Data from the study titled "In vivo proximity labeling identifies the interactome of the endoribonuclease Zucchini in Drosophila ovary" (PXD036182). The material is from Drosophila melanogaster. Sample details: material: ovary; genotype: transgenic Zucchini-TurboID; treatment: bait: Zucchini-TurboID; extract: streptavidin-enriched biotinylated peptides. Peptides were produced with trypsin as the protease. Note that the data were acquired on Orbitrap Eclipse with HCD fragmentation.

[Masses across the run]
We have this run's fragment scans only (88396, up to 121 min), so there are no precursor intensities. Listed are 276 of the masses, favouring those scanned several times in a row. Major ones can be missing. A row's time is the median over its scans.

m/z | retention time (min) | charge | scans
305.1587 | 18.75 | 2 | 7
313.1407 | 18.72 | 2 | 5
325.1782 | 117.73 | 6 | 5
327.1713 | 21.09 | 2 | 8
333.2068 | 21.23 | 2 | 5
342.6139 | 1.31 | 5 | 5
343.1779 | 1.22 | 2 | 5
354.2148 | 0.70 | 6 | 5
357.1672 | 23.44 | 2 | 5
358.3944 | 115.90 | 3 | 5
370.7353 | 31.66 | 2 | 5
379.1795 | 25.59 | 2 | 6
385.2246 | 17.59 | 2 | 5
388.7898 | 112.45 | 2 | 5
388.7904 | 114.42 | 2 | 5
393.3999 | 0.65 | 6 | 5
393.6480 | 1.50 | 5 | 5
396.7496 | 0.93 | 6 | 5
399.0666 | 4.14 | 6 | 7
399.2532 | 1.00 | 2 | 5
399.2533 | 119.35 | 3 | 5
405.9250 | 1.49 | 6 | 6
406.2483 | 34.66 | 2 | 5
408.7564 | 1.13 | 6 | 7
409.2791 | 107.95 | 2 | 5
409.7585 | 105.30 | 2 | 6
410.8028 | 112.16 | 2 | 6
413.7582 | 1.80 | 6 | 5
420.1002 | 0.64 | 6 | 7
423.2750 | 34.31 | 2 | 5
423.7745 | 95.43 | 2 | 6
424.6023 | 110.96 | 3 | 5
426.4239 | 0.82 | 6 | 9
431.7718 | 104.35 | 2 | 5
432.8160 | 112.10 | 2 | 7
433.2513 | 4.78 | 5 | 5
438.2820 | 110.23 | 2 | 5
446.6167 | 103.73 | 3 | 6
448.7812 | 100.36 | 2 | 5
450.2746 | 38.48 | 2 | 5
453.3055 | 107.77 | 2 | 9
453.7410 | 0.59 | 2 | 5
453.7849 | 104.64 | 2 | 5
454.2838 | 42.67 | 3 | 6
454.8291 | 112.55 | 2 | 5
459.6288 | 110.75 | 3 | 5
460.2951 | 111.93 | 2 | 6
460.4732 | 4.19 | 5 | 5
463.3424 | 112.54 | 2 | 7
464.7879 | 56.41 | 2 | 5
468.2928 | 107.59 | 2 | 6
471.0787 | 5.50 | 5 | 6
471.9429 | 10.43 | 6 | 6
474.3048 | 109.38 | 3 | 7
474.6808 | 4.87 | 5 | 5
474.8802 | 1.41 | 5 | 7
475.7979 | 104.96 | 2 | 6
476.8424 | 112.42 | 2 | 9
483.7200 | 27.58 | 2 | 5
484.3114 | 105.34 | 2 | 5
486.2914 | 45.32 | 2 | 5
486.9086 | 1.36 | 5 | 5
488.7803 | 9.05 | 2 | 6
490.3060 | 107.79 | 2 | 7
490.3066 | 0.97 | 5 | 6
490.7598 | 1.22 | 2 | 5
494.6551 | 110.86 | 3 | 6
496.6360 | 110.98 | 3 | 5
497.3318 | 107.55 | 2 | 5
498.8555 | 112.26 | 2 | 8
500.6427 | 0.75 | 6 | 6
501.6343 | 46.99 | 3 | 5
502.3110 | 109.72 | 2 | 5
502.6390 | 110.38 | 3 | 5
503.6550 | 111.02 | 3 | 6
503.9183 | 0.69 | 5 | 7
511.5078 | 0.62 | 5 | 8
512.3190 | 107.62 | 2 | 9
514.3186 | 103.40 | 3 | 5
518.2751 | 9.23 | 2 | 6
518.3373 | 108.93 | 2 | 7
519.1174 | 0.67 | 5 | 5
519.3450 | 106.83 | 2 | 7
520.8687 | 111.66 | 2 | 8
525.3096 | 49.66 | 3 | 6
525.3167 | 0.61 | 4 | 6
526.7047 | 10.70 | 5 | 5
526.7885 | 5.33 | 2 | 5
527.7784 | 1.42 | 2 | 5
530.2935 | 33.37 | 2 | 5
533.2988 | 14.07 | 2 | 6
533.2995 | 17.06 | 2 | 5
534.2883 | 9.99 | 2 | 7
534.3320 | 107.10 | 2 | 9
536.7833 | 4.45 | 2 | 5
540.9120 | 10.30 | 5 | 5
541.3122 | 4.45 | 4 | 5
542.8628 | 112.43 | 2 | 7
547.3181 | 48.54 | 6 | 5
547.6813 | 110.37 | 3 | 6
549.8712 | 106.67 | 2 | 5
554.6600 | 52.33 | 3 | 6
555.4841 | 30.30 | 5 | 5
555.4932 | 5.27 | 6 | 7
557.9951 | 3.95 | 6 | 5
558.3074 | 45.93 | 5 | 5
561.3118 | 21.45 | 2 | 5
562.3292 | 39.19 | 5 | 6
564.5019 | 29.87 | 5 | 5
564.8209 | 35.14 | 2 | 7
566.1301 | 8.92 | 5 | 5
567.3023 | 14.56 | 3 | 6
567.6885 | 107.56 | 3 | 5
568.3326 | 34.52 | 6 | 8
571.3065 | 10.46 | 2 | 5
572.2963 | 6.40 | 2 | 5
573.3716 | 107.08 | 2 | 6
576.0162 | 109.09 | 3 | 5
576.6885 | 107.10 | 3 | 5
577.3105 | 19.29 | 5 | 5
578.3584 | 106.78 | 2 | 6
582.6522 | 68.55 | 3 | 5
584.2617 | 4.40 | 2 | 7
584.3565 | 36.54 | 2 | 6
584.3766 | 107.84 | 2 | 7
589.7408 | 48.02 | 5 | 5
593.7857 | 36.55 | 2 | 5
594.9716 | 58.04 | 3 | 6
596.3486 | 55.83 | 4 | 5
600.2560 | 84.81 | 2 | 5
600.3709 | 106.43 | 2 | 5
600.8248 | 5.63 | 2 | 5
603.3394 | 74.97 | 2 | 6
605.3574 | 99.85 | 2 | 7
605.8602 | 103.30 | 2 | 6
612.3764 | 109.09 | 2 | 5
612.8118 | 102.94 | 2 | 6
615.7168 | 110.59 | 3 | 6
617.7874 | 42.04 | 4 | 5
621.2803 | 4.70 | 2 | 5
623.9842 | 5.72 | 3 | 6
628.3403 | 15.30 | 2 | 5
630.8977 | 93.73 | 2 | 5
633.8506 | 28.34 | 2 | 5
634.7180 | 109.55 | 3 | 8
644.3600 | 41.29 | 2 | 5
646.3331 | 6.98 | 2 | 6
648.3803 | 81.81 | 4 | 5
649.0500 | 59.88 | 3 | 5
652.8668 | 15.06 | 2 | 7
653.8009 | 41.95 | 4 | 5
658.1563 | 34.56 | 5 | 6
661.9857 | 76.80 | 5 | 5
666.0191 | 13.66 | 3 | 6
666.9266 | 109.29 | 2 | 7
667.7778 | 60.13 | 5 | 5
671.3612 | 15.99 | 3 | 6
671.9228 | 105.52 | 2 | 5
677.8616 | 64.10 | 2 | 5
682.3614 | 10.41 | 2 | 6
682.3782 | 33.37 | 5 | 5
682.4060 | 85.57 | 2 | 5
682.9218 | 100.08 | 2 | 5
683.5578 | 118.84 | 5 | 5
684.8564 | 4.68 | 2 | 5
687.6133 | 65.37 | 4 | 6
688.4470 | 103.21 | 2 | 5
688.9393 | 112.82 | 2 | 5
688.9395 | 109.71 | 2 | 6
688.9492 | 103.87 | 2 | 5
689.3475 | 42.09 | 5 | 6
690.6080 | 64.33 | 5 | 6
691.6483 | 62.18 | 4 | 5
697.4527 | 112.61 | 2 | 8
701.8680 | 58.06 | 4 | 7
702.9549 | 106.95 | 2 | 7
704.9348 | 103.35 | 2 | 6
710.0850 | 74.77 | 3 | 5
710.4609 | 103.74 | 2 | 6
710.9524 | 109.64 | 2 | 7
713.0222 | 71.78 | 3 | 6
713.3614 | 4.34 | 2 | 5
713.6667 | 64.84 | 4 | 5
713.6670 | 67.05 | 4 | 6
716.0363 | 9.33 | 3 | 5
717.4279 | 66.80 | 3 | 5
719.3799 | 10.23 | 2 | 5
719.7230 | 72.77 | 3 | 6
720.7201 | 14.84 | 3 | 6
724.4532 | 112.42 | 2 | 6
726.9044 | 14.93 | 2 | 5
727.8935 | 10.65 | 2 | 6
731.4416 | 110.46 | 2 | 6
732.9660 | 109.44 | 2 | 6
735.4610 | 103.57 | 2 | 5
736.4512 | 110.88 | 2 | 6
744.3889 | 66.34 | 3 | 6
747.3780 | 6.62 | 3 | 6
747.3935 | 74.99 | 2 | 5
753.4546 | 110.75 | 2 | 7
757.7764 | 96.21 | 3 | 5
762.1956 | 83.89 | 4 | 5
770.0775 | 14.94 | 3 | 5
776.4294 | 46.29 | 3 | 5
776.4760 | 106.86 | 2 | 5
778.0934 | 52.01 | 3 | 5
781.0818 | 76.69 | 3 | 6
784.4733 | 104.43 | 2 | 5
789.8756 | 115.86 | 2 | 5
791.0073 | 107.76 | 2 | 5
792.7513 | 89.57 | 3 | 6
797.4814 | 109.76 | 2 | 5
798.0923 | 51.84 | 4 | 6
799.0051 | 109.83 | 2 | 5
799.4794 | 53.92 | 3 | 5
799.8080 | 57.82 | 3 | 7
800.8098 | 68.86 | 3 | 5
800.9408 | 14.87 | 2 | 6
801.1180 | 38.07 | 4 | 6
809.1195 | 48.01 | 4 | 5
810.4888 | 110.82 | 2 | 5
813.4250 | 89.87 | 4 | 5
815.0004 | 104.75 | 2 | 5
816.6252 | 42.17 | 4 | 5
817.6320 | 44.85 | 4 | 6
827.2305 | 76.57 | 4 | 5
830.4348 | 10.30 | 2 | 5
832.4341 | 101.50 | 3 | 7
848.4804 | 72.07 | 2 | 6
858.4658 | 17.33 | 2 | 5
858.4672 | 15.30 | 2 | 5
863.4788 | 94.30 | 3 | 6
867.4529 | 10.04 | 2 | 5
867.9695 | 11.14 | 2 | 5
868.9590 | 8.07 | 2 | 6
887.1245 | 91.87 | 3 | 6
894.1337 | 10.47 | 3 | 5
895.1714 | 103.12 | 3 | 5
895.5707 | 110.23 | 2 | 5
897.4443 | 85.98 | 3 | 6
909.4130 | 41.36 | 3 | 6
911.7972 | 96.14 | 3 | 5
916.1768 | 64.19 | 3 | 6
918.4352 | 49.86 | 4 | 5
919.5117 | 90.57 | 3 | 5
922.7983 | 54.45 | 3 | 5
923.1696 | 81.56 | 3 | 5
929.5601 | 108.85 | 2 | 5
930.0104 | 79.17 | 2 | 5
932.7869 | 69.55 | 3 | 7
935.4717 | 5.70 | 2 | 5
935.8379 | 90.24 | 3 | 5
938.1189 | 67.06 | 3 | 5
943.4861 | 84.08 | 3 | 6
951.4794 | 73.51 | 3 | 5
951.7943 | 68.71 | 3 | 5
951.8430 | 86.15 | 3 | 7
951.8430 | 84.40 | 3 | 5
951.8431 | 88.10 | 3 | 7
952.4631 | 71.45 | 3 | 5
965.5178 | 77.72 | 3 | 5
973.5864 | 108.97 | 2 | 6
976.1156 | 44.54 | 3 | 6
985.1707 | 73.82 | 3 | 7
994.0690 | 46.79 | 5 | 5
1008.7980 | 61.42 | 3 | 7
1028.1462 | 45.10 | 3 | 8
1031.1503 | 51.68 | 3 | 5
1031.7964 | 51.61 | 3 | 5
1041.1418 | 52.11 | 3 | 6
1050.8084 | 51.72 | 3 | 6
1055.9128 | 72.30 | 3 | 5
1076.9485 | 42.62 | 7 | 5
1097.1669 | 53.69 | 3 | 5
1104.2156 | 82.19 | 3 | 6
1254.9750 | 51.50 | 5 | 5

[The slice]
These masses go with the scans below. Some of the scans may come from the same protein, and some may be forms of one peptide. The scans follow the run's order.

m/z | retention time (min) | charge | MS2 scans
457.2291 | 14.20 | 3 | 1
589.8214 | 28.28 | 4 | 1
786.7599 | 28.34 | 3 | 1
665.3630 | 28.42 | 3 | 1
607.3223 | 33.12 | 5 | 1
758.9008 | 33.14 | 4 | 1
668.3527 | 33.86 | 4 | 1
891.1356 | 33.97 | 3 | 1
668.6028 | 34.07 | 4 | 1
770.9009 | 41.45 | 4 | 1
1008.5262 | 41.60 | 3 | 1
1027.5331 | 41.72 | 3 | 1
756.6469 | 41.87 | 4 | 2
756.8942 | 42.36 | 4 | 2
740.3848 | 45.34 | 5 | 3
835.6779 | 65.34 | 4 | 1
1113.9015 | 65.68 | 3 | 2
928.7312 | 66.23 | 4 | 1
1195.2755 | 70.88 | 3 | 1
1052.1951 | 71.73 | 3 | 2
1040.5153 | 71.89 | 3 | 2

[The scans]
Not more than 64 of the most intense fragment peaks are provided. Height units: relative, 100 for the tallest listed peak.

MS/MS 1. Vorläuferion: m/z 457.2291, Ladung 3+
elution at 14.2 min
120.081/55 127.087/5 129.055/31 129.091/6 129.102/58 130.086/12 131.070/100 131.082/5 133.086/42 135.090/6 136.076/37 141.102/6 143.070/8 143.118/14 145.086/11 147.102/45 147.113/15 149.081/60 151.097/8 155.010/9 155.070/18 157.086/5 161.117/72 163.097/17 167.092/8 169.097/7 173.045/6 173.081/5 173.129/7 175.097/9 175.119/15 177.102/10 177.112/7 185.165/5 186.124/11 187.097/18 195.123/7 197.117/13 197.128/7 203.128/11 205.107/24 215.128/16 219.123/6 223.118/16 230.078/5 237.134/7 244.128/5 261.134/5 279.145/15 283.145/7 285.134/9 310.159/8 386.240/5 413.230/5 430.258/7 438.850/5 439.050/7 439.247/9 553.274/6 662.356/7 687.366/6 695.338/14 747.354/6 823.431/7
Proposed peptide: VADNFKFGETNK [0.90]
From: Elongation factor 1-gamma (eEF1gamma, Q9NJH0)
Annotation:
120.081 imm(F)
129.102 y1-H2O
130.086 y1-NH3
131.082 y2 2+
143.118 a2
147.113 y1
244.128 y2-NH3
695.338 y6
823.431 y7

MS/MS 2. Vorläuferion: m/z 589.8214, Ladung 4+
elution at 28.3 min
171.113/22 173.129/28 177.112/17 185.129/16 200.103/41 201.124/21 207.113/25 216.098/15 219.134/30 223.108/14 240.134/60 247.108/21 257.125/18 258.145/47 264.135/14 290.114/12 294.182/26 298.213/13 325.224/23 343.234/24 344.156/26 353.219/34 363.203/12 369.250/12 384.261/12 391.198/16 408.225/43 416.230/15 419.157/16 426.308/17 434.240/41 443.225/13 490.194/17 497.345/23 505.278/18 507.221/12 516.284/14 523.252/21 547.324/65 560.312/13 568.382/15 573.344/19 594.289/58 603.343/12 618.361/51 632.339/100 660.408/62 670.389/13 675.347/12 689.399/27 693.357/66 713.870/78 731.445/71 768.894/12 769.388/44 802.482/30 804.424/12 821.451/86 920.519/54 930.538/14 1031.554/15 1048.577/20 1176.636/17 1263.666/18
Proposed peptide: AYKALIAAQYSGAQVKVADNFK [0.99]
From: Elongation factor 1-gamma (eEF1gamma, Q9NJH0)
Annotation:
171.113 int(VA)
185.129 int(AL)
200.103 int(AQ)
207.113 a2
216.098 int(SGA)
257.125 int(GAQ)
294.182 y2
298.213 int(ALI)
344.156 int(SGAQ)
363.203 b3
369.250 int(ALIA)
391.198 y3-NH3
408.225 y3
416.230 b4-H2O
426.308 int(KALI)
434.240 b4
516.284 y9-NH3 2+
523.252 y4
547.324 b5
560.312 y10 2+
594.289 y5
632.339 y12 2+
660.408 b6
675.347 y6-H2O
693.357 y6
713.870 y13 2+
731.445 b7
768.894 y14-H2O 2+
769.388 y14-NH3 2+
802.482 b8
804.424 y7-NH3
821.451 y7
920.519 y8
930.538 b9
1031.554 y9-NH3
1048.577 y9
1176.636 y11
1263.666 y12

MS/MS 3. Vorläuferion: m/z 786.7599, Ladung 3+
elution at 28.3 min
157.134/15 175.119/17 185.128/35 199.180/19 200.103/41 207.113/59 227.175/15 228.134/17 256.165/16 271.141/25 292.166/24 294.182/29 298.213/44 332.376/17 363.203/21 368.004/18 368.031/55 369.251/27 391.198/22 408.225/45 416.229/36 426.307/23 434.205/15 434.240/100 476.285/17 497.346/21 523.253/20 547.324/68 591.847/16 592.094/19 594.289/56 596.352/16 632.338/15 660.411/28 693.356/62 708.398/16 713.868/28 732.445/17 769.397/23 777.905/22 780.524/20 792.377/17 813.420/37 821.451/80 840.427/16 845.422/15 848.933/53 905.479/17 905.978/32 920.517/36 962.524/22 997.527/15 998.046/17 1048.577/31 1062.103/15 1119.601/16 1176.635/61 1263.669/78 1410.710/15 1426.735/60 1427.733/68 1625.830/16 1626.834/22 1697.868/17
Proposed peptide: AYKALIAAQYSGAQVKVADNFK with an M+2 precursor [0.99]
From: Elongation factor 1-gamma (eEF1gamma, Q9NJH0)
Annotation:
157.134 int(AL-CO)
185.128 int(AL)
199.180 int(LI-CO)
200.103 int(AQ)
207.113 a2
227.175 int(LI)
228.134 int(QV)
256.165 int(IAA)
271.141 int(AAQ)
292.166 int(YK)
294.182 y2
298.213 int(ALI)
363.203 b3
369.251 int(ALIA)
391.198 y3-NH3
408.225 y3
416.229 b4-H2O
426.307 int(KALI)
434.205 int(AAQY)
434.240 b4
476.285 int(YKAL)
523.253 y4
547.324 b5
594.289 y5
632.338 y12 2+
660.411 b6
693.356 y6
713.868 y13 2+
777.905 y14 2+
813.420 y15 2+
821.451 y7
840.427 y16-NH3 2+
848.933 y16 2+
905.479 y17 2+
905.978 y17 2+ isotope
920.517 y8
997.527 y19 2+
1048.577 y9
1176.635 y11
1263.669 y12
1426.735 y13
1427.733 y13 isotope
1625.830 y15
1626.834 y15 isotope

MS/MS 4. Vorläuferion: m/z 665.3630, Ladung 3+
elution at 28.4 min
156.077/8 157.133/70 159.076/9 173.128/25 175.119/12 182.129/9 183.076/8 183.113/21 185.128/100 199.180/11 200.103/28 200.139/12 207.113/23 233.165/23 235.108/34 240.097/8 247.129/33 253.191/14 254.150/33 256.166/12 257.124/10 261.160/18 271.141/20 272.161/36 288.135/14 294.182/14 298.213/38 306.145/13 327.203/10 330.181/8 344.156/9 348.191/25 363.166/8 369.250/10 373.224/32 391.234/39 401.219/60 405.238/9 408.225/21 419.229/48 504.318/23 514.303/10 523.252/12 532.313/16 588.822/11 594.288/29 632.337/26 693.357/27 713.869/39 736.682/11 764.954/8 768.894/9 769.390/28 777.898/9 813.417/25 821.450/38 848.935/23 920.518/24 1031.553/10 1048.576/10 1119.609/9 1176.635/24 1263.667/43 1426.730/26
Relative to scan 2, this peptide measures about 362.19 Da lighter. The peaks in common include scan 2's y6, y7, y8, y9, y11, y12, y12 2+ and y13 2+. Moved by the same mass: that scan's b6 to 298.213 (b3 here), b7 to 369.250 (b4 here).
Proposed peptide: ALIAAQYSGAQVKVADNFK [0.99]
From: Elongation factor 1-gamma (eEF1gamma, Q9NJH0)
Annotation:
157.133 a2
185.128 b2
200.103 int(AQ)
256.166 int(IAA)
257.124 int(GAQ)
271.141 int(AAQ)
294.182 y2
298.213 b3
344.156 int(SGAQ)
363.166 int(AQY)
369.250 b4
408.225 y3
523.252 y4
588.822 y11 2+
594.288 y5
632.337 y12 2+
693.357 y6
713.869 y13 2+
768.894 y14-H2O 2+
769.390 y14-NH3 2+
777.898 y14 2+
813.417 y15 2+
821.450 y7
848.935 y16 2+
920.518 y8
1031.553 y9-NH3
1048.576 y9
1119.609 y10
1176.635 y11
1263.667 y12
1426.730 y13

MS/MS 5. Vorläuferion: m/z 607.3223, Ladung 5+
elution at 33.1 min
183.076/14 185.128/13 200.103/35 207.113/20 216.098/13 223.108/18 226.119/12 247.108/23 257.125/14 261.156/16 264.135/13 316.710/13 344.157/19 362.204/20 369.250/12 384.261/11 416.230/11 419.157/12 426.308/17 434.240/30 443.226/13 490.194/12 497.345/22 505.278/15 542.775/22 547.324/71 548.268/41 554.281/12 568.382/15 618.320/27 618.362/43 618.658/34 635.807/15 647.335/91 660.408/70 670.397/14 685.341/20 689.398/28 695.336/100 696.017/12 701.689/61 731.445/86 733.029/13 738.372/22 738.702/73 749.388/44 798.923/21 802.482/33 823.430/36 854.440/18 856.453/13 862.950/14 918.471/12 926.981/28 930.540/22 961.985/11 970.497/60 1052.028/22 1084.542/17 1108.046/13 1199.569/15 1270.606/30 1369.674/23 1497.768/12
Against scan 2, this peptide measures about 676.32 Da heavier. Shared peaks include scan 2's b4, b5, b6, b7, b8 and b9. Moved by the same mass: scan 2's y2 to 970.497 (y8 here), y3 to 1084.542 (y9 here), y4 to 1199.569 (y10 here), y5 to 1270.606 (y11 here), y6 to 1369.674 (y12 here).
Proposed peptide: AYKALIAAQYSGAQVKVADNFKFGETNK [0.99]
From: Elongation factor 1-gamma (eEF1gamma, Q9NJH0)
Annotation:
185.128 int(AL)
200.103 int(AQ)
207.113 a2
216.098 int(TN)
257.125 int(GAQ)
261.156 y2
344.157 int(SGAQ)
362.204 y3
369.250 int(ALIA)
416.230 b4-H2O
426.308 int(KALI)
434.240 b4
542.775 y9 2+
547.324 b5
548.268 y5
618.320 y17 3+
618.658 y17 3+ isotope
635.807 y11 2+
647.335 y18 3+
660.408 b6
685.341 y12 2+
695.336 y6
701.689 y19 3+
731.445 b7
749.388 y13 2+
798.923 y14 2+
802.482 b8
823.430 y7
854.440 y15-NH3 2+
862.950 y15 2+
918.471 y17-NH3 2+
926.981 y17 2+
930.540 b9
961.985 y18-NH3 2+
970.497 y8
1052.028 y19 2+
1084.542 y9
1199.569 y10
1270.606 y11
1369.674 y12
1497.768 y13

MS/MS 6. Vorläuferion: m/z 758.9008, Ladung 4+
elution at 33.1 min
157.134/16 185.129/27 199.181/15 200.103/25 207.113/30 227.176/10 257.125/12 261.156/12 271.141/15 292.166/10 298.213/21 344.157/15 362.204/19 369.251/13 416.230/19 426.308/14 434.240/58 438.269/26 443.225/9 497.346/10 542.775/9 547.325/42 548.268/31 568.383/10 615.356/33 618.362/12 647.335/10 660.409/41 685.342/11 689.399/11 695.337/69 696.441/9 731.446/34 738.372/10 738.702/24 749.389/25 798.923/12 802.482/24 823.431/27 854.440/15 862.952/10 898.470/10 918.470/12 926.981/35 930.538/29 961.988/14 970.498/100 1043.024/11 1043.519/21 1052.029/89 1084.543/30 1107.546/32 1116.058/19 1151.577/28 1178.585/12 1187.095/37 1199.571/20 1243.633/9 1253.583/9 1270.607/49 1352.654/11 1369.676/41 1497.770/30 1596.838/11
The same neutral mass as scan 5, in a different charge state and at about the same time. Recurring here: that scan's y12 2+, y13, y13 2+, y14 2+, y15 2+, y17 2+, y18 3+ and y19 2+.
Proposed peptide: AYKALIAAQYSGAQVKVADNFKFGETNK [0.99]
From: Elongation factor 1-gamma (eEF1gamma, Q9NJH0)
Annotation:
157.134 int(AL-CO)
185.129 int(AL)
199.181 int(LI-CO)
200.103 int(AQ)
207.113 a2
227.176 int(LI)
257.125 int(GAQ)
261.156 y2
271.141 int(AAQ)
292.166 int(YK)
298.213 int(ALI)
344.157 int(SGAQ)
362.204 y3
369.251 int(ALIA)
416.230 b4-H2O
426.308 int(KALI)
434.240 b4
542.775 y9 2+
547.325 b5
548.268 y5
647.335 y18 3+
660.409 b6
685.342 y12 2+
695.337 y6
731.446 b7
749.389 y13 2+
798.923 y14 2+
802.482 b8
823.431 y7
854.440 y15-NH3 2+
862.952 y15 2+
898.470 y16 2+
918.470 y17-NH3 2+
926.981 y17 2+
930.538 b9
961.988 y18-NH3 2+
970.498 y8
1043.024 y19-H2O 2+
1043.519 y19-NH3 2+
1052.029 y19 2+
1084.543 y9
1107.546 y20-NH3 2+
1116.058 y20 2+
1151.577 y21 2+
1178.585 y22-NH3 2+
1187.095 y22 2+
1199.571 y10
1243.633 y23 2+
1253.583 y11-NH3
1270.607 y11
1352.654 y12-NH3
1369.676 y12
1497.770 y13
1596.838 y14

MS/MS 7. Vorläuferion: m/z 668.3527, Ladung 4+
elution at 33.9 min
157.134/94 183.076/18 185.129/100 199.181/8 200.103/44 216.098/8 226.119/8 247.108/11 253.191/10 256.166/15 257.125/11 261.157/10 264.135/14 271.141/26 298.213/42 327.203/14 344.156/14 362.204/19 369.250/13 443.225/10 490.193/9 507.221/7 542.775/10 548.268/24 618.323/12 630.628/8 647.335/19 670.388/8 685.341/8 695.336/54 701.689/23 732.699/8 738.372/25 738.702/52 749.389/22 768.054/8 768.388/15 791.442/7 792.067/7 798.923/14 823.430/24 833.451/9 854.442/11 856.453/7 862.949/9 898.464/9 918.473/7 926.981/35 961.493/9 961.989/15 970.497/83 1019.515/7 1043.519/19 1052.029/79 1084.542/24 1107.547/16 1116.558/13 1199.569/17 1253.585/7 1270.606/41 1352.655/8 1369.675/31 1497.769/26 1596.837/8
Against scan 6, the neutral mass is about 362.19 Da lighter. Recurring here: scan 6's y13 2+, y14, y14 2+, y15 2+, y16 2+, y17 2+, y18 3+ and y19 2+. Shifted by that mass: that scan's b5 to 185.129 (b2 here), b6 to 298.213 (b3 here), b7 to 369.250 (b4 here).
Proposed peptide: ALIAAQYSGAQVKVADNFKFGETNK [0.99]
From: Elongation factor 1-gamma (eEF1gamma, Q9NJH0)
Annotation:
157.134 a2
185.129 b2
200.103 int(AQ)
216.098 int(TN)
256.166 int(IAA)
257.125 int(GAQ)
261.157 y2
271.141 int(AAQ)
298.213 b3
344.156 int(SGAQ)
362.204 y3
369.250 b4
542.775 y9 2+
548.268 y5
618.323 y17 3+
647.335 y18 3+
685.341 y12 2+
695.336 y6
701.689 y19 3+
749.389 y13 2+
768.054 y21 3+
768.388 y21 3+ isotope
798.923 y14 2+
823.430 y7
854.442 y15-NH3 2+
862.949 y15 2+
898.464 y16 2+
918.473 y17-NH3 2+
926.981 y17 2+
961.493 y18-H2O 2+
961.989 y18-NH3 2+
970.497 y8
1043.519 y19-NH3 2+
1052.029 y19 2+
1084.542 y9
1107.547 y20-NH3 2+
1199.569 y10
1253.585 y11-NH3
1270.606 y11
1352.655 y12-NH3
1369.675 y12
1497.769 y13
1596.837 y14

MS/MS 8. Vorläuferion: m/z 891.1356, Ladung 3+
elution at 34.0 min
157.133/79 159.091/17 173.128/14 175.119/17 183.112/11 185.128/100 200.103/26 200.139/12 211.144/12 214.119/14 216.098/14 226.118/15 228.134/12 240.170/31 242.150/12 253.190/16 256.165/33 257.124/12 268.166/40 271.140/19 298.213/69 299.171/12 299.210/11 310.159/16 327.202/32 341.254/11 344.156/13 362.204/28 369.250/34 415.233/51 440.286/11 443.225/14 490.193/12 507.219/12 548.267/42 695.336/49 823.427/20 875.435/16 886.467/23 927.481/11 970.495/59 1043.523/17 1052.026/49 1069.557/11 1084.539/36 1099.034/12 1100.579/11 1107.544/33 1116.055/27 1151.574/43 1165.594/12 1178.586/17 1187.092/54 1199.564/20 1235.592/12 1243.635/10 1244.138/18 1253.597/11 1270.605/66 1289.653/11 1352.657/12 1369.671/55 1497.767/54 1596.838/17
Proposed peptide: ALIAAQYSGAQVKVADNFKFGETNK with an M+1 precursor [0.99]
From: Elongation factor 1-gamma (eEF1gamma, Q9NJH0)
Annotation:
157.133 a2
185.128 b2
200.103 int(AQ)
200.139 int(QV-CO)
216.098 int(TN)
228.134 int(QV)
256.165 int(IAA)
257.124 int(GAQ)
271.140 int(AAQ)
298.213 b3
299.171 int(AQV)
299.210 int(KVA)
341.254 a4
344.156 int(SGAQ)
362.204 y3
369.250 b4
440.286 b5
548.267 y5
695.336 y6
823.427 y7
970.495 y8
1043.523 y19-NH3 2+
1052.026 y19 2+
1084.539 y9
1107.544 y20-NH3 2+
1116.055 y20 2+
1151.574 y21 2+
1178.586 y22-NH3 2+
1187.092 y22 2+
1199.564 y10
1243.635 y23 2+
1244.138 y23 2+ isotope
1270.605 y11
1352.657 y12-NH3
1369.671 y12
1497.767 y13
1596.838 y14

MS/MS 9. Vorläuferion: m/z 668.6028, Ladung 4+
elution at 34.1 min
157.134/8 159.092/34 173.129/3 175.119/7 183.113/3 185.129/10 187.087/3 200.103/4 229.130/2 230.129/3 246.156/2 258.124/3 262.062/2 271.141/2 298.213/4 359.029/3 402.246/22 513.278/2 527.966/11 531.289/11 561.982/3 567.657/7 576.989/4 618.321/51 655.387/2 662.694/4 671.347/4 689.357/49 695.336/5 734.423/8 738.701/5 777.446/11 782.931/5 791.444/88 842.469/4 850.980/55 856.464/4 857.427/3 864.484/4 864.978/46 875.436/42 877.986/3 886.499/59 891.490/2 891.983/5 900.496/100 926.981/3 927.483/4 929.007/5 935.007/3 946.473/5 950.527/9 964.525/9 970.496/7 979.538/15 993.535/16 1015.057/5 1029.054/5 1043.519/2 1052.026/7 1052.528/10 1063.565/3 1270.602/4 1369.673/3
Proposed peptide: ALIAAQYSGAQVKVADNFKFGETNK with an M+1 precursor [0.90]
From: Elongation factor 1-gamma (eEF1gamma, Q9NJH0)
Annotation:
157.134 a2
185.129 b2
298.213 b3
618.321 y17 3+
695.336 y6
926.981 y17 2+
927.483 y17 2+ isotope
970.496 y8
979.538 b19-H2O 2+
1043.519 y19-NH3 2+
1052.026 y19 2+
1052.528 y19 2+ isotope
1270.602 y11
1369.673 y12

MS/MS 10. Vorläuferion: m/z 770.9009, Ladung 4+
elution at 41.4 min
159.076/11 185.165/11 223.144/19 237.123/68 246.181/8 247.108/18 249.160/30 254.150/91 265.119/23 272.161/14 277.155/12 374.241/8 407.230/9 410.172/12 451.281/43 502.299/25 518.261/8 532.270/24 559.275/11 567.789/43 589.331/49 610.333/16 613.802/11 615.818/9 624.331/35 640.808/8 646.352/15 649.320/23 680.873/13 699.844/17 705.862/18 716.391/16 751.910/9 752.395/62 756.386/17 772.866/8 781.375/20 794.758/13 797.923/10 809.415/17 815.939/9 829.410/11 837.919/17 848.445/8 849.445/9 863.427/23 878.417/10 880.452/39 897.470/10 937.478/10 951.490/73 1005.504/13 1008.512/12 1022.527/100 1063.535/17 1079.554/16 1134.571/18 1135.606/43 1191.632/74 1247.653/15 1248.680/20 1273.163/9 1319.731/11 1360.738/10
Proposed peptide: GTLYTYPENFRAYK[Carbamidomethyl]ALIAAQYSGAQVK [0.60]; else GTLYTYPE[Carbamidomethyl]NFRAYKALIAAQYSGAQVK [0.10]
From: Elongation factor 1-gamma (eEF1gamma, Q9NJH0), if the peptide is right
Annotation (top candidate):
159.076 b2
223.144 y4 2+
237.123 int(YT-CO)
246.181 y2
247.108 int(YT-H2O)
249.160 int(LY-CO)
254.150 b3-H2O
265.119 int(YT)
272.161 b3
277.155 int(LY)
374.241 y3
502.299 y5
518.261 b5-H2O
589.331 y6
752.395 y7
794.758 y21 3+
863.427 y8-NH3
880.452 y8
951.490 y9
1005.504 y10-NH3
1022.527 y10
1135.606 y11
1191.632 y21 2+
1273.163 y22 2+
1319.731 y13

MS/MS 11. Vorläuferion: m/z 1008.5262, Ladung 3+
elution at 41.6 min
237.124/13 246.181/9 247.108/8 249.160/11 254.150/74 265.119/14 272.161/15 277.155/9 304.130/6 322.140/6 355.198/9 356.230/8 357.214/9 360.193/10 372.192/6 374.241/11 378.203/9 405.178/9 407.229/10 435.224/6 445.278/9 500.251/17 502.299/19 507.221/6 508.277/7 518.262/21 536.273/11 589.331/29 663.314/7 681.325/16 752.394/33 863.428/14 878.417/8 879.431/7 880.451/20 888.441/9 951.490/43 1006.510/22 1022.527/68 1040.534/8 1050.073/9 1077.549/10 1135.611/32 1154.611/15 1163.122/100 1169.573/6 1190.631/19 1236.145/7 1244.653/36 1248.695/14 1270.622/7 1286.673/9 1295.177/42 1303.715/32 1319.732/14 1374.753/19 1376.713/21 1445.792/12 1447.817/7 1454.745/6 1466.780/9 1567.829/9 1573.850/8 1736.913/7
Proposed peptide: GTLYTYPENFRAYKALIAAQYSGAQVK [0.99]
From: Elongation factor 1-gamma (eEF1gamma, Q9NJH0)
Annotation:
237.124 int(YT-CO)
246.181 y2
247.108 int(YT-H2O)
249.160 int(LY-CO)
254.150 b3-H2O
265.119 int(YT)
272.161 b3
277.155 int(LY)
356.230 y3-H2O
357.214 y3-NH3
360.193 int(TLY-H2O)
374.241 y3
378.203 int(TLY)
407.229 a4
435.224 b4
445.278 y4
502.299 y5
508.277 a5
518.262 b5-H2O
536.273 b5
589.331 y6
663.314 b11-NH3 2+
681.325 b6-H2O
752.394 y7
863.428 y8-NH3
879.431 b15-H2O 2+
880.451 y8
888.441 b15 2+
951.490 y9
1022.527 y10
1050.073 y19 2+
1135.611 y11
1154.611 y21-NH3 2+
1163.122 y21 2+
1236.145 y22-NH3 2+
1244.653 y22 2+
1248.695 y12
1286.673 y23-NH3 2+
1295.177 y23 2+
1319.732 y13
1376.713 y24 2+
1447.817 y14

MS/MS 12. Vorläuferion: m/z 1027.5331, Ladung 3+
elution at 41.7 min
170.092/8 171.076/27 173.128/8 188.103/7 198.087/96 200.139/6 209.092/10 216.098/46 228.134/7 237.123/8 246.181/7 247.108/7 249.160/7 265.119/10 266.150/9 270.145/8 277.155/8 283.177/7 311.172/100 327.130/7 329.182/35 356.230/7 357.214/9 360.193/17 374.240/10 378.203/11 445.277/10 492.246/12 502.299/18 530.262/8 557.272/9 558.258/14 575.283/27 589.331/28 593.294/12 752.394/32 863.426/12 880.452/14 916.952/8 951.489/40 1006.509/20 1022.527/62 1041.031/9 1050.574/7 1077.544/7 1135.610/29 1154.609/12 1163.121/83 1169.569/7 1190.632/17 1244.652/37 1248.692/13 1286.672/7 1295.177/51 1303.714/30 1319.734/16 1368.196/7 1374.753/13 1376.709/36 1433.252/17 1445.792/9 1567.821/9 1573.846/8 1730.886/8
Compared with scan 11, the neutral mass is about 57.02 Da heavier. The peaks in common include that scan's y10, y11, y12, y13, y21 2+, y22 2+, y23 2+ and y24 2+. Shifted by that mass, divided by the ion's charge: that scan's b3 to 329.182, b4 to 492.246, b5 to 593.294, b15 2+ to 916.952.
Proposed peptide: [Carbamidomethyl]-GTLYTYPENFRAYKALIAAQYSGAQVK [0.75]
From: Elongation factor 1-gamma (eEF1gamma, Q9NJH0), if the peptide is right
Annotation:
188.103 a2
198.087 b2-H2O
200.139 int(KA)
216.098 b2
228.134 int(QV)
237.123 int(YT-CO)
246.181 y2
247.108 int(YT-H2O)
249.160 int(LY-CO)
265.119 int(YT)
277.155 int(LY)
311.172 b3-H2O
329.182 b3
356.230 y3-H2O
357.214 y3-NH3
360.193 int(TLY-H2O)
374.240 y3
378.203 int(TLY)
445.277 y4
492.246 b4
502.299 y5
575.283 b5-H2O
589.331 y6
593.294 b5
752.394 y7
863.426 y8-NH3
880.452 y8
916.952 b15 2+
951.489 y9
1022.527 y10
1135.610 y11
1154.609 y21-NH3 2+
1163.121 y21 2+
1244.652 y22 2+
1248.692 y12
1286.672 y23-NH3 2+
1295.177 y23 2+
1319.734 y13
1368.196 y24-NH3 2+
1376.709 y24 2+
1433.252 y25 2+

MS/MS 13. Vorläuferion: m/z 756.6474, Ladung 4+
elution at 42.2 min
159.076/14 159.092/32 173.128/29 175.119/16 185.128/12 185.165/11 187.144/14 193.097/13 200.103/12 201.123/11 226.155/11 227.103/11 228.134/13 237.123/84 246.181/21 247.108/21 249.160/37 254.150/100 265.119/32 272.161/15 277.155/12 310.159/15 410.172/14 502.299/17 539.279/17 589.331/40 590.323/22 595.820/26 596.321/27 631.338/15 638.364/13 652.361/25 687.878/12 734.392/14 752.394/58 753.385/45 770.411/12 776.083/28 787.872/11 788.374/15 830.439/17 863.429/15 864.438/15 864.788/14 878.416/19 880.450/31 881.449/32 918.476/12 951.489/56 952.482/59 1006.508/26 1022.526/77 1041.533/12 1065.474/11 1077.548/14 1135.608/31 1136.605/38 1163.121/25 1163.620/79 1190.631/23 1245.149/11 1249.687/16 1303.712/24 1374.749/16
The same neutral mass as scan 11, in a different charge state. The peaks in common include scan 11's y5, y6, y7, y8, y9, y10, y11 and y21 2+.
Proposed peptide: GTLYTYPENFRAYKALIAAQYSGAQVK [0.90]
From: Elongation factor 1-gamma (eEF1gamma, Q9NJH0)
Annotation:
159.076 b2
246.181 y2
254.150 b3-H2O
272.161 b3
502.299 y5
589.331 y6
752.394 y7
863.429 y8-NH3
864.438 y8-NH3 isotope
880.450 y8
881.449 y8 isotope
951.489 y9
1022.526 y10
1135.608 y11
1136.605 y11 isotope
1163.121 y21 2+

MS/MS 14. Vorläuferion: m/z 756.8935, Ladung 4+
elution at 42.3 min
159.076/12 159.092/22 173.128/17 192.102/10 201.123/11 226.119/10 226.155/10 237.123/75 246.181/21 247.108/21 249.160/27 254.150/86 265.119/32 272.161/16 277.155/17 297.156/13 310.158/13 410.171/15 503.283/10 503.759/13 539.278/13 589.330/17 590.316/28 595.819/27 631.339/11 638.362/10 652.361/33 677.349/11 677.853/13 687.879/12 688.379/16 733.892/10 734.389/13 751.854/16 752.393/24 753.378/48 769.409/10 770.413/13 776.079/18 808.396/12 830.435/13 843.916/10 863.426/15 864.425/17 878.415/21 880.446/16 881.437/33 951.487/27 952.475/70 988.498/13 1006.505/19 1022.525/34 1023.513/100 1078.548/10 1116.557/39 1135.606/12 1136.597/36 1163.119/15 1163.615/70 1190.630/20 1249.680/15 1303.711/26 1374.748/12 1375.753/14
Against scan 13, this peptide measures about 0.98 Da heavier. Recurring here: scan 13's b2, b3 and y2. Shifted by that mass: that scan's y5 to 503.283, y6 to 590.316, y7 to 753.378, y8 to 881.437, y9 to 952.475.
Proposed peptide: GTLYTYPENFRAYKALIAAQYSGAQ[Deamidated]VK [0.90]
From: Elongation factor 1-gamma (eEF1gamma, Q9NJH0)
Annotation:
159.076 b2
237.123 int(YT-CO)
246.181 y2
247.108 int(YT-H2O)
249.160 int(LY-CO)
254.150 b3-H2O
265.119 int(YT)
272.161 b3
277.155 int(LY)
503.283 y5
590.316 y6
752.393 p-H2O 4+
753.378 y7
776.079 y21 3+
830.435 y22 3+
843.916 b14-H2O 2+
863.426 y8-H2O
881.437 y8
952.475 y9
1023.513 y10
1136.597 y11
1163.615 y21 2+
1249.680 y12

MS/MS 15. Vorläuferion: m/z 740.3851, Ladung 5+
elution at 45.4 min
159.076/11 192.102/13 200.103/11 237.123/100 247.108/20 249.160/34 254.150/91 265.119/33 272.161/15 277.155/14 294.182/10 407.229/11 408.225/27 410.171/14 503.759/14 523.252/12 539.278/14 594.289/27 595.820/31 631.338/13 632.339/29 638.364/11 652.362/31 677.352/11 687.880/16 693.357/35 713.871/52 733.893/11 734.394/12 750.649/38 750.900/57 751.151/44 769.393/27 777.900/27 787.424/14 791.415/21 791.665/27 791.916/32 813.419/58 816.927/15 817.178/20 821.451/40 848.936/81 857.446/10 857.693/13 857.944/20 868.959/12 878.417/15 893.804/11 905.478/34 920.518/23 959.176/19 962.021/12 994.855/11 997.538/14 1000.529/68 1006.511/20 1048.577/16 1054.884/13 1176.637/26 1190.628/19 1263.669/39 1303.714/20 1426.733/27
Compared with scan 13, the neutral mass is about 674.33 Da heavier. The peaks in common include scan 13's b2 and b3. Shifted by that mass: scan 13's y2 to 920.518 (y8 here), y5 to 1176.637 (y11 here), y6 to 1263.669 (y12 here), y7 to 1426.733 (y13 here).
Proposed peptide: GTLYTYPENFRAYKALIAAQYSGAQVKVADNFK [0.99]
From: Elongation factor 1-gamma (eEF1gamma, Q9NJH0)
Annotation:
159.076 b2
200.103 int(AQ)
237.123 int(YT-CO)
247.108 int(YT-H2O)
254.150 b3-H2O
265.119 int(YT)
272.161 b3
277.155 y2-NH3
294.182 y2
408.225 y3
523.252 y4
594.289 y5
632.339 y12 2+
693.357 y6
713.871 y13 2+
769.393 y14-NH3 2+
777.900 y14 2+
813.419 y15 2+
821.451 y7
848.936 y16 2+
905.478 y17 2+
920.518 y8
962.021 y18 2+
997.538 y19 2+
1000.529 y27 3+
1048.577 y9
1054.884 y28 3+
1176.637 y11
1263.669 y12
1426.733 y13

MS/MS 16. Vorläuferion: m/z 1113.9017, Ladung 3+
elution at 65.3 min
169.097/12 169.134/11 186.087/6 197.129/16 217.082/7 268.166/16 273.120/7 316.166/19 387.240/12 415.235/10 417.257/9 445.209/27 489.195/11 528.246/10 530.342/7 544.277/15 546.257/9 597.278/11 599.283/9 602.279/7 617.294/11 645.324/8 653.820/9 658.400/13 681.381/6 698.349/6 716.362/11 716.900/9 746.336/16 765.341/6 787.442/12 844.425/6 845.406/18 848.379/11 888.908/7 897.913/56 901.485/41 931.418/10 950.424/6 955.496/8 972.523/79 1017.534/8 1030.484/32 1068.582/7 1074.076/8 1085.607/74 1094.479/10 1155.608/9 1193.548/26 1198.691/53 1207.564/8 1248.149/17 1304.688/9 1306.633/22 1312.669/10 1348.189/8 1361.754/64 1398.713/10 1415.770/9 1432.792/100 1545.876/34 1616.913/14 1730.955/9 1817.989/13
Proposed peptide: VPAFETAEGQYLSESNAIAYLLANEQLRGGK [0.98]
From: Elongation factor 1-gamma (eEF1gamma, Q9NJH0)
Annotation:
169.097 int(PA)
169.134 a2
186.087 int(GQ)
197.129 b2
217.082 int(SE)
268.166 b3
273.120 int(SNA)
316.166 int(PAF)
387.240 a4
415.235 b4
417.257 y4
445.209 int(PAFE)
530.342 y5
544.277 b5
546.257 int(PAFET)
617.294 int(PAFETA)
645.324 b6
658.400 y6
681.381 y12 2+
698.349 b7-H2O
716.362 b7
716.900 y13 2+
787.442 y7
845.406 b8
901.485 y8
955.496 y9-NH3
972.523 y9
1017.534 y19 2+
1030.484 b10
1068.582 y10-NH3
1074.076 y20 2+
1085.607 y10
1155.608 y21 2+
1193.548 b11
1198.691 y11
1248.149 y23 2+
1306.633 b12
1312.669 y24 2+
1348.189 y25 2+
1361.754 y12
1398.713 y26 2+
1415.770 y13-NH3
1432.792 y13
1545.876 y14
1616.913 y15
1730.955 y16
1817.989 y17

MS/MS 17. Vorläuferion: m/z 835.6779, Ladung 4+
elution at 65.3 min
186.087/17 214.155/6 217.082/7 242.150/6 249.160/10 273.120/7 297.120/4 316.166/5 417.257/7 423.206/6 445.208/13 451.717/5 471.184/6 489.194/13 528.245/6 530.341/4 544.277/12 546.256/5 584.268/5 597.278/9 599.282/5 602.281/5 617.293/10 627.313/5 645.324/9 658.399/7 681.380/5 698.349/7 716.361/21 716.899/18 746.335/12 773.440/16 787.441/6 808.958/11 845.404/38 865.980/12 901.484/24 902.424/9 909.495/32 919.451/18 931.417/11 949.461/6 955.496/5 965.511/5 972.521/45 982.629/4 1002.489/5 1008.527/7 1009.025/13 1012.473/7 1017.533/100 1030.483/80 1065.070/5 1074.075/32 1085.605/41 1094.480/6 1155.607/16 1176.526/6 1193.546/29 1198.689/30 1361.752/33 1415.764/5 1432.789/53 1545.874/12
The same neutral mass as scan 16, at another charge and at about the same time. Recurring here: that scan's y12, y12 2+, y13, y13 2+, y14, y19 2+, y20 2+ and y21 2+.
Proposed peptide: VPAFETAEGQYLSESNAIAYLLANEQLRGGK [0.80]; else PVAFETAEGQYLSESNAIAYLLANEQLRGGK [0.15]
From: Elongation factor 1-gamma (eEF1gamma, Q9NJH0), if the peptide is right
Annotation (top candidate):
186.087 int(GQ)
214.155 int(QL-CO)
217.082 int(SE)
242.150 int(QL)
273.120 int(SNA)
316.166 int(PAF)
417.257 y4
445.208 int(PAFE)
530.341 y5
544.277 b5
546.256 int(PAFET)
617.293 int(PAFETA)
627.313 b6-H2O
645.324 b6
658.399 y6
681.380 y12 2+
698.349 b7-H2O
716.361 b7
716.899 y13 2+
773.440 y14 2+
787.441 y7
808.958 y15 2+
845.404 b8
865.980 y16 2+
901.484 y8
902.424 b9
909.495 y17 2+
955.496 y9-NH3
965.511 y18-NH3 2+
972.521 y9
1002.489 a10
1008.527 y19-H2O 2+
1009.025 y19-NH3 2+
1012.473 b10-H2O
1017.533 y19 2+
1030.483 b10
1065.070 y20-H2O 2+
1074.075 y20 2+
1085.605 y10
1155.607 y21 2+
1176.526 b11-NH3
1193.546 b11
1198.689 y11
1361.752 y12
1415.764 y13-NH3
1432.789 y13
1545.874 y14

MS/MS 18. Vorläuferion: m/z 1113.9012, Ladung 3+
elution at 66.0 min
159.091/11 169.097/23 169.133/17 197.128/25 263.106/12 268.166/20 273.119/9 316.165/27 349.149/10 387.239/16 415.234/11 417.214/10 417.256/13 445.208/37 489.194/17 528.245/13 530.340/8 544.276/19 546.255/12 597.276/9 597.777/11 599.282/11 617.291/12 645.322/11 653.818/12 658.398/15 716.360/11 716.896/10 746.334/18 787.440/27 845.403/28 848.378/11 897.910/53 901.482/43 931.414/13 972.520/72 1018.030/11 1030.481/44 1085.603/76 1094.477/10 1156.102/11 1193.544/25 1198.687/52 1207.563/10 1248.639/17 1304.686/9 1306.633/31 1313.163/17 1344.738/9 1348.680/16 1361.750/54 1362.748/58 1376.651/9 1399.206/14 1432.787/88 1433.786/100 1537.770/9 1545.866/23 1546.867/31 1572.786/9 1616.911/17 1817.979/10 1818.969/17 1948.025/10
The same precursor as scan 16. Shared peaks include scan 16's y10, y11, y12, y13, y13 2+, y14, y15 and y17.
Proposed peptide: VPAFETAEGQYLSESNAIAYLLANEQLRGGK [0.98]
From: Elongation factor 1-gamma (eEF1gamma, Q9NJH0)
Annotation:
169.097 int(PA)
169.133 a2
197.128 b2
268.166 b3
273.119 int(SNA)
316.165 int(PAF)
349.149 int(GQY)
387.239 a4
415.234 b4
417.256 y4
445.208 int(PAFE)
530.340 y5
544.276 b5
546.255 int(PAFET)
617.291 int(PAFETA)
645.322 b6
658.398 y6
716.360 b7
716.896 y13 2+
787.440 y7
845.403 b8
901.482 y8
972.520 y9
1030.481 b10
1085.603 y10
1193.544 b11
1198.687 y11
1306.633 b12
1361.750 y12
1362.748 y12 isotope
1432.787 y13
1433.786 y13 isotope
1545.866 y14
1546.867 y14 isotope
1616.911 y15
1817.979 y17
1818.969 y17 isotope

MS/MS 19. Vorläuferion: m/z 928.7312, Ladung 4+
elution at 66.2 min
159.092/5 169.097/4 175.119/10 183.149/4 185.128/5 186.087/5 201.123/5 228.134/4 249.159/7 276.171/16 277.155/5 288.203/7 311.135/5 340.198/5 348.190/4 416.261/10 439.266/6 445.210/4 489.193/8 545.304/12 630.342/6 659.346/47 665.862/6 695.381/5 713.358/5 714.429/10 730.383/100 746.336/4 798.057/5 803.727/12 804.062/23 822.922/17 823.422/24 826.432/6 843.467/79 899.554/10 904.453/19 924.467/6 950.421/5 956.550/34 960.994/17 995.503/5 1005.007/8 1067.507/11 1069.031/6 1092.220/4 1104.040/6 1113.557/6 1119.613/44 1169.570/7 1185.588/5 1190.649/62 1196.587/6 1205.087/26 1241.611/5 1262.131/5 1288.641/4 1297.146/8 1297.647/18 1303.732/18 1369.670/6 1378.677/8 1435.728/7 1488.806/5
Proposed peptide: KFPGGKVPAFETAEGQYLSESNAIAYLLANEQLR [0.99]
From: Elongation factor 1-gamma (eEF1gamma, Q9NJH0)
Annotation:
169.097 int(PA)
175.119 y1
185.128 int(AI)
186.087 int(GQ)
201.123 int(LS)
249.159 int(YL-CO)
276.171 b2
277.155 int(YL)
288.203 y2
340.198 int(PGGK)
348.190 int(IAY)
416.261 y3
439.266 int(PGGKV)
445.210 int(PAFE)
545.304 y4
630.342 b12 2+
659.346 y5
665.862 b13 2+
713.358 y6-NH3
714.429 b7
730.383 y6
803.727 b23 3+
804.062 b23 3+ isotope
822.922 b16 2+
823.422 b16 2+ isotope
826.432 y7-NH3
843.467 y7
904.453 b17 2+
924.467 p-NH3 4+
956.550 y8
960.994 b18 2+
995.503 b19-H2O 2+
1069.031 b20 2+
1104.040 b21-NH3 2+
1119.613 y9
1169.570 b22 2+
1190.649 y10
1205.087 b23 2+
1288.641 b25-NH3 2+
1297.146 b25 2+
1297.647 b25 2+ isotope
1303.732 y11
1369.670 b26-H2O 2+
1378.677 b26 2+
1488.806 y13

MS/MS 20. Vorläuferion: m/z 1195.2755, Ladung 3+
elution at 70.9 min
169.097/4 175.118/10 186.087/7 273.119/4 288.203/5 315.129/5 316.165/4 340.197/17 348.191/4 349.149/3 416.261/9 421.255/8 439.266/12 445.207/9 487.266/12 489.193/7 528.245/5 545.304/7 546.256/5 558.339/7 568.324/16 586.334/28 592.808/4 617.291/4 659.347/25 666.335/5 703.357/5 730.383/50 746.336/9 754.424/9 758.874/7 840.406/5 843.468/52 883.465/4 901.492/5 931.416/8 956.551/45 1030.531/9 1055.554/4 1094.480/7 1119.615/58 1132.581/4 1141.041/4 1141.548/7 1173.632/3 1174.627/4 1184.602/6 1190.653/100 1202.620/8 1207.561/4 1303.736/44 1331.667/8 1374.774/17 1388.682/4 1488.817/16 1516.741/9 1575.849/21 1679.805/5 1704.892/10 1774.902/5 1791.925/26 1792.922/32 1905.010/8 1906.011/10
Against scan 19, the neutral mass is about 128.09 Da lighter. Recurring here: that scan's y5, y6, y7, y8, y9, y10, y11 and y13. Moved by the same mass, divided by the ion's charge: that scan's b7 to 586.334 (b6 here), b16 2+ to 758.874 (b15 2+ here), b17 2+ to 840.406 (b16 2+ here), b23 2+ to 1141.041 (b22 2+ here).
Proposed peptide: FPGGKVPAFETAEGQYLSESNAIAYLLANEQLR [0.99]
From: Elongation factor 1-gamma (eEF1gamma, Q9NJH0)
Annotation:
169.097 int(PA)
175.118 y1
186.087 int(GQ)
273.119 int(SNA)
288.203 y2
315.129 int(EGQ)
316.165 int(PAF)
340.197 int(PGGK)
348.191 int(IAY)
349.149 int(GQY)
416.261 y3
439.266 int(PGGKV)
445.207 int(PAFE)
487.266 b5
545.304 y4
546.256 int(PAFET)
558.339 a6
568.324 b6-H2O
586.334 b6
592.808 b12-H2O 2+
617.291 int(PAFETA)
659.347 y5
666.335 b13 2+
730.383 y6
754.424 b8
758.874 b15 2+
840.406 b16 2+
843.468 y7
901.492 b9
956.551 y8
1030.531 b10
1119.615 y9
1141.041 b22 2+
1141.548 b22 2+ isotope
1173.632 y10-NH3
1174.627 a12
1184.602 b12-H2O
1190.653 y10
1202.620 b12
1303.736 y11
1331.667 b13
1374.774 y12
1388.682 b14
1488.817 y13
1516.741 b15
1575.849 y14
1679.805 b16
1704.892 y15
1791.925 y16
1792.922 y16 isotope
1905.010 y17
1906.011 y17 isotope

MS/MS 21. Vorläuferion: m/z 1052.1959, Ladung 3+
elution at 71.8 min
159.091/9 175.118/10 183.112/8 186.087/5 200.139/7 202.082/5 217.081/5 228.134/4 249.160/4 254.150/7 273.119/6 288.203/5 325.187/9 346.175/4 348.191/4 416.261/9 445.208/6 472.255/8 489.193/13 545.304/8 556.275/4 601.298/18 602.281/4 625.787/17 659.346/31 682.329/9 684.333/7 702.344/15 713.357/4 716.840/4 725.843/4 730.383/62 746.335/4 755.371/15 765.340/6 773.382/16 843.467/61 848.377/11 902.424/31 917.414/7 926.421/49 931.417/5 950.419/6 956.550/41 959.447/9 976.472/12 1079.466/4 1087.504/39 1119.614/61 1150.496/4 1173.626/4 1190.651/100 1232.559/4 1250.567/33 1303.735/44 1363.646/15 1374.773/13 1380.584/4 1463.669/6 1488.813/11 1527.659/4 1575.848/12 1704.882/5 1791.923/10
Compared with scan 20, this peptide measures about 429.24 Da lighter. Recurring here: that scan's y9, y10, y11, y12, y13, y14, y15 and y16. Shifted by that mass: that scan's b8 to 325.187 (b3 here), b9 to 472.255 (b4 here), b10 to 601.298 (b5 here), b12 to 773.382 (b7 here), b13 to 902.424 (b8 here).
Proposed peptide: [Carbamidomethyl]-VPAFETAEGQYLSESNAIAYLLANEQLR [0.70]
From: Elongation factor 1-gamma (eEF1gamma, Q9NJH0), if the peptide is right
Annotation:
175.118 y1
186.087 int(GQ)
202.082 int(SN)
217.081 int(SE)
254.150 b2
273.119 int(SNA)
288.203 y2
325.187 b3
348.191 int(IAY)
416.261 y3
445.208 int(PAFE)
472.255 b4
545.304 y4
601.298 b5
659.346 y5
684.333 b6-H2O
702.344 b6
713.357 y6-NH3
730.383 y6
755.371 b7-H2O
773.382 b7
843.467 y7
902.424 b8
956.550 y8
959.447 b9
1087.504 b10
1119.614 y9
1173.626 y10-NH3
1190.651 y10
1232.559 b11-H2O
1250.567 b11
1303.735 y11
1363.646 b12
1374.773 y12
1488.813 y13
1575.848 y14
1704.882 y15
1791.923 y16

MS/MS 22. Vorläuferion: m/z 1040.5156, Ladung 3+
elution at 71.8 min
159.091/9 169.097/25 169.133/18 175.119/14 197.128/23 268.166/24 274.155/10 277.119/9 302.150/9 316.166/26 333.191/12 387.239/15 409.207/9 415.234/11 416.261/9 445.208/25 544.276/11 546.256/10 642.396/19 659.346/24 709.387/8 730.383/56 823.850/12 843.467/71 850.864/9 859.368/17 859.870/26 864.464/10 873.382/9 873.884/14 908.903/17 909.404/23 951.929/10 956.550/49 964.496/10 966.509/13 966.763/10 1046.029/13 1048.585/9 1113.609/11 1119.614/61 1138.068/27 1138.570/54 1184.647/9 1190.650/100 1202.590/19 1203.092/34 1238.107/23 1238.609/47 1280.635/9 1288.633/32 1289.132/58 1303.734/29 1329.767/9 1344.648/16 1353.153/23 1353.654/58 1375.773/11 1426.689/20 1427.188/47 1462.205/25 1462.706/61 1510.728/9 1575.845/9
Relative to scan 18, this peptide measures about 220.16 Da lighter. The peaks in common include that scan's b2, b3, b4 and b5.
Proposed peptide: VPAFETAEGQYLSESNAIAYLLANEQLR + a sodium ion in place of a proton (+21.982 Da) (site open) [0.90]
From: Elongation factor 1-gamma (eEF1gamma, Q9NJH0)
Annotation:
169.097 int(PA)
169.133 a2
175.119 y1
197.128 b2
268.166 b3
277.119 int(FE)
316.166 int(PAF)
387.239 a4
415.234 b4
416.261 y3
445.208 int(PAFE)
544.276 b5
546.256 int(PAFET)
659.346 y5
730.383 y6
843.467 y7
956.550 y8
1119.614 y9
1138.068 y20 2+
1138.570 y20 2+ isotope
1190.650 y10
1202.590 y21 2+
1203.092 y21 2+ isotope
1238.107 y22 2+
1238.609 y22 2+ isotope
1288.633 y23 2+
1289.132 y23 2+ isotope
1303.734 y11
1344.648 y24-NH3 2+
1353.153 y24 2+
1353.654 y24 2+ isotope
1426.689 y25 2+
1427.188 y25 2+ isotope
1462.205 y26 2+
1462.706 y26 2+ isotope
1510.728 y27 2+
1575.845 y14

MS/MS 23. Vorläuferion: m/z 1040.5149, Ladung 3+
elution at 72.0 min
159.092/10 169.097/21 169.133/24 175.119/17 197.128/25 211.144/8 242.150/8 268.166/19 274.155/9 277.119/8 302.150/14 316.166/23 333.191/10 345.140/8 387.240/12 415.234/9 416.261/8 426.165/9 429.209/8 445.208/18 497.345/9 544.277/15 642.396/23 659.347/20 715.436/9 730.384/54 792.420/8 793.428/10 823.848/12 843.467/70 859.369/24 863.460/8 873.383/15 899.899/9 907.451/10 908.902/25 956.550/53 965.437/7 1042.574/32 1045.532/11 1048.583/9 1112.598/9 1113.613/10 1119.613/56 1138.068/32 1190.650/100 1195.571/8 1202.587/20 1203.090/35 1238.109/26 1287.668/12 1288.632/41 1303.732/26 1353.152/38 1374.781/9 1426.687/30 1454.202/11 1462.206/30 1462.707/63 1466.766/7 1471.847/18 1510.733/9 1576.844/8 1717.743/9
The same precursor as scan 22 and at about the same time. Recurring here: that scan's y20 2+, y21 2+, y22 2+, y23 2+, y24 2+, y25 2+, y26 2+ and y27 2+.
Proposed peptide: VPAFETAEGQYLSESNAIAYLLANEQLR plus a sodium ion in place of a proton (+21.982 Da), site not determined [0.90]
From: Elongation factor 1-gamma (eEF1gamma, Q9NJH0)
Annotation:
169.097 int(PA)
169.133 a2
175.119 y1
197.128 b2
242.150 int(QL)
268.166 b3
277.119 int(FE)
316.166 int(PAF)
387.240 a4
415.234 b4
416.261 y3
445.208 int(PAFE)
544.277 b5
659.347 y5
730.384 y6
843.467 y7
907.451 y16 2+
956.550 y8
1045.532 y18 2+
1119.613 y9
1138.068 y20 2+
1190.650 y10
1202.587 y21 2+
1203.090 y21 2+ isotope
1238.109 y22 2+
1288.632 y23 2+
1303.732 y11
1353.152 y24 2+
1374.781 y12
1426.687 y25 2+
1462.206 y26 2+
1462.707 y26 2+ isotope
1510.733 y27 2+

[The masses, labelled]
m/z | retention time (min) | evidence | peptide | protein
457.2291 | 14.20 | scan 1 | VADNFKFGETNK | eEF1gamma
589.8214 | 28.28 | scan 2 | AYKALIAAQYSGAQVKVADNFK | eEF1gamma
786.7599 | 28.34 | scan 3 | AYKALIAAQYSGAQVKVADNFK with an M+2 precursor | eEF1gamma
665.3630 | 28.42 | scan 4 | ALIAAQYSGAQVKVADNFK | eEF1gamma
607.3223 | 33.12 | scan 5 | AYKALIAAQYSGAQVKVADNFKFGETNK | eEF1gamma
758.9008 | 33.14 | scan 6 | AYKALIAAQYSGAQVKVADNFKFGETNK | eEF1gamma
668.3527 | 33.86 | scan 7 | ALIAAQYSGAQVKVADNFKFGETNK | eEF1gamma
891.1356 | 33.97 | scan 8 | ALIAAQYSGAQVKVADNFKFGETNK with an M+1 precursor | eEF1gamma
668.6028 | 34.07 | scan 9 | ALIAAQYSGAQVKVADNFKFGETNK with an M+1 precursor | eEF1gamma
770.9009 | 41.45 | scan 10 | GTLYTYPENFRAYK[Carbamidomethyl]ALIAAQYSGAQVK (uncertain) | eEF1gamma, if the peptide is right
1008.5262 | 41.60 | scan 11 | GTLYTYPENFRAYKALIAAQYSGAQVK | eEF1gamma
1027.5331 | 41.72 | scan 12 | [Carbamidomethyl]-GTLYTYPENFRAYKALIAAQYSGAQVK (uncertain) | eEF1gamma, if the peptide is right
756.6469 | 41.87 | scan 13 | GTLYTYPENFRAYKALIAAQYSGAQVK | eEF1gamma
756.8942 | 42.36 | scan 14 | GTLYTYPENFRAYKALIAAQYSGAQ[Deamidated]VK | eEF1gamma
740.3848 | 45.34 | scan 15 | GTLYTYPENFRAYKALIAAQYSGAQVKVADNFK | eEF1gamma
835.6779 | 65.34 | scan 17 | VPAFETAEGQYLSESNAIAYLLANEQLRGGK (uncertain) | eEF1gamma, if the peptide is right
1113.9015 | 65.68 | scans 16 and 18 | VPAFETAEGQYLSESNAIAYLLANEQLRGGK | eEF1gamma
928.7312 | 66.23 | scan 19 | KFPGGKVPAFETAEGQYLSESNAIAYLLANEQLR | eEF1gamma
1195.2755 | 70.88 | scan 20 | FPGGKVPAFETAEGQYLSESNAIAYLLANEQLR | eEF1gamma
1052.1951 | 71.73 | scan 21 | [Carbamidomethyl]-VPAFETAEGQYLSESNAIAYLLANEQLR (uncertain) | eEF1gamma, if the peptide is right
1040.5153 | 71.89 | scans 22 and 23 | VPAFETAEGQYLSESNAIAYLLANEQLR with a sodium ion in place of a proton (+21.982 Da); the site is not settled | eEF1gamma

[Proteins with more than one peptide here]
- Scans 1, 2, 3, 4, 5, 6, 7, 8, 9, 11, 13, 14, 15, 16, 18, 19, 20, 22 and 23: 11 peptides of Elongation factor 1-gamma (eEF1gamma, Q9NJH0). These scans cover residues 4-42 and 49-85 of its 431 residues. Scans 10, 12, 17 and 21 may belong here too.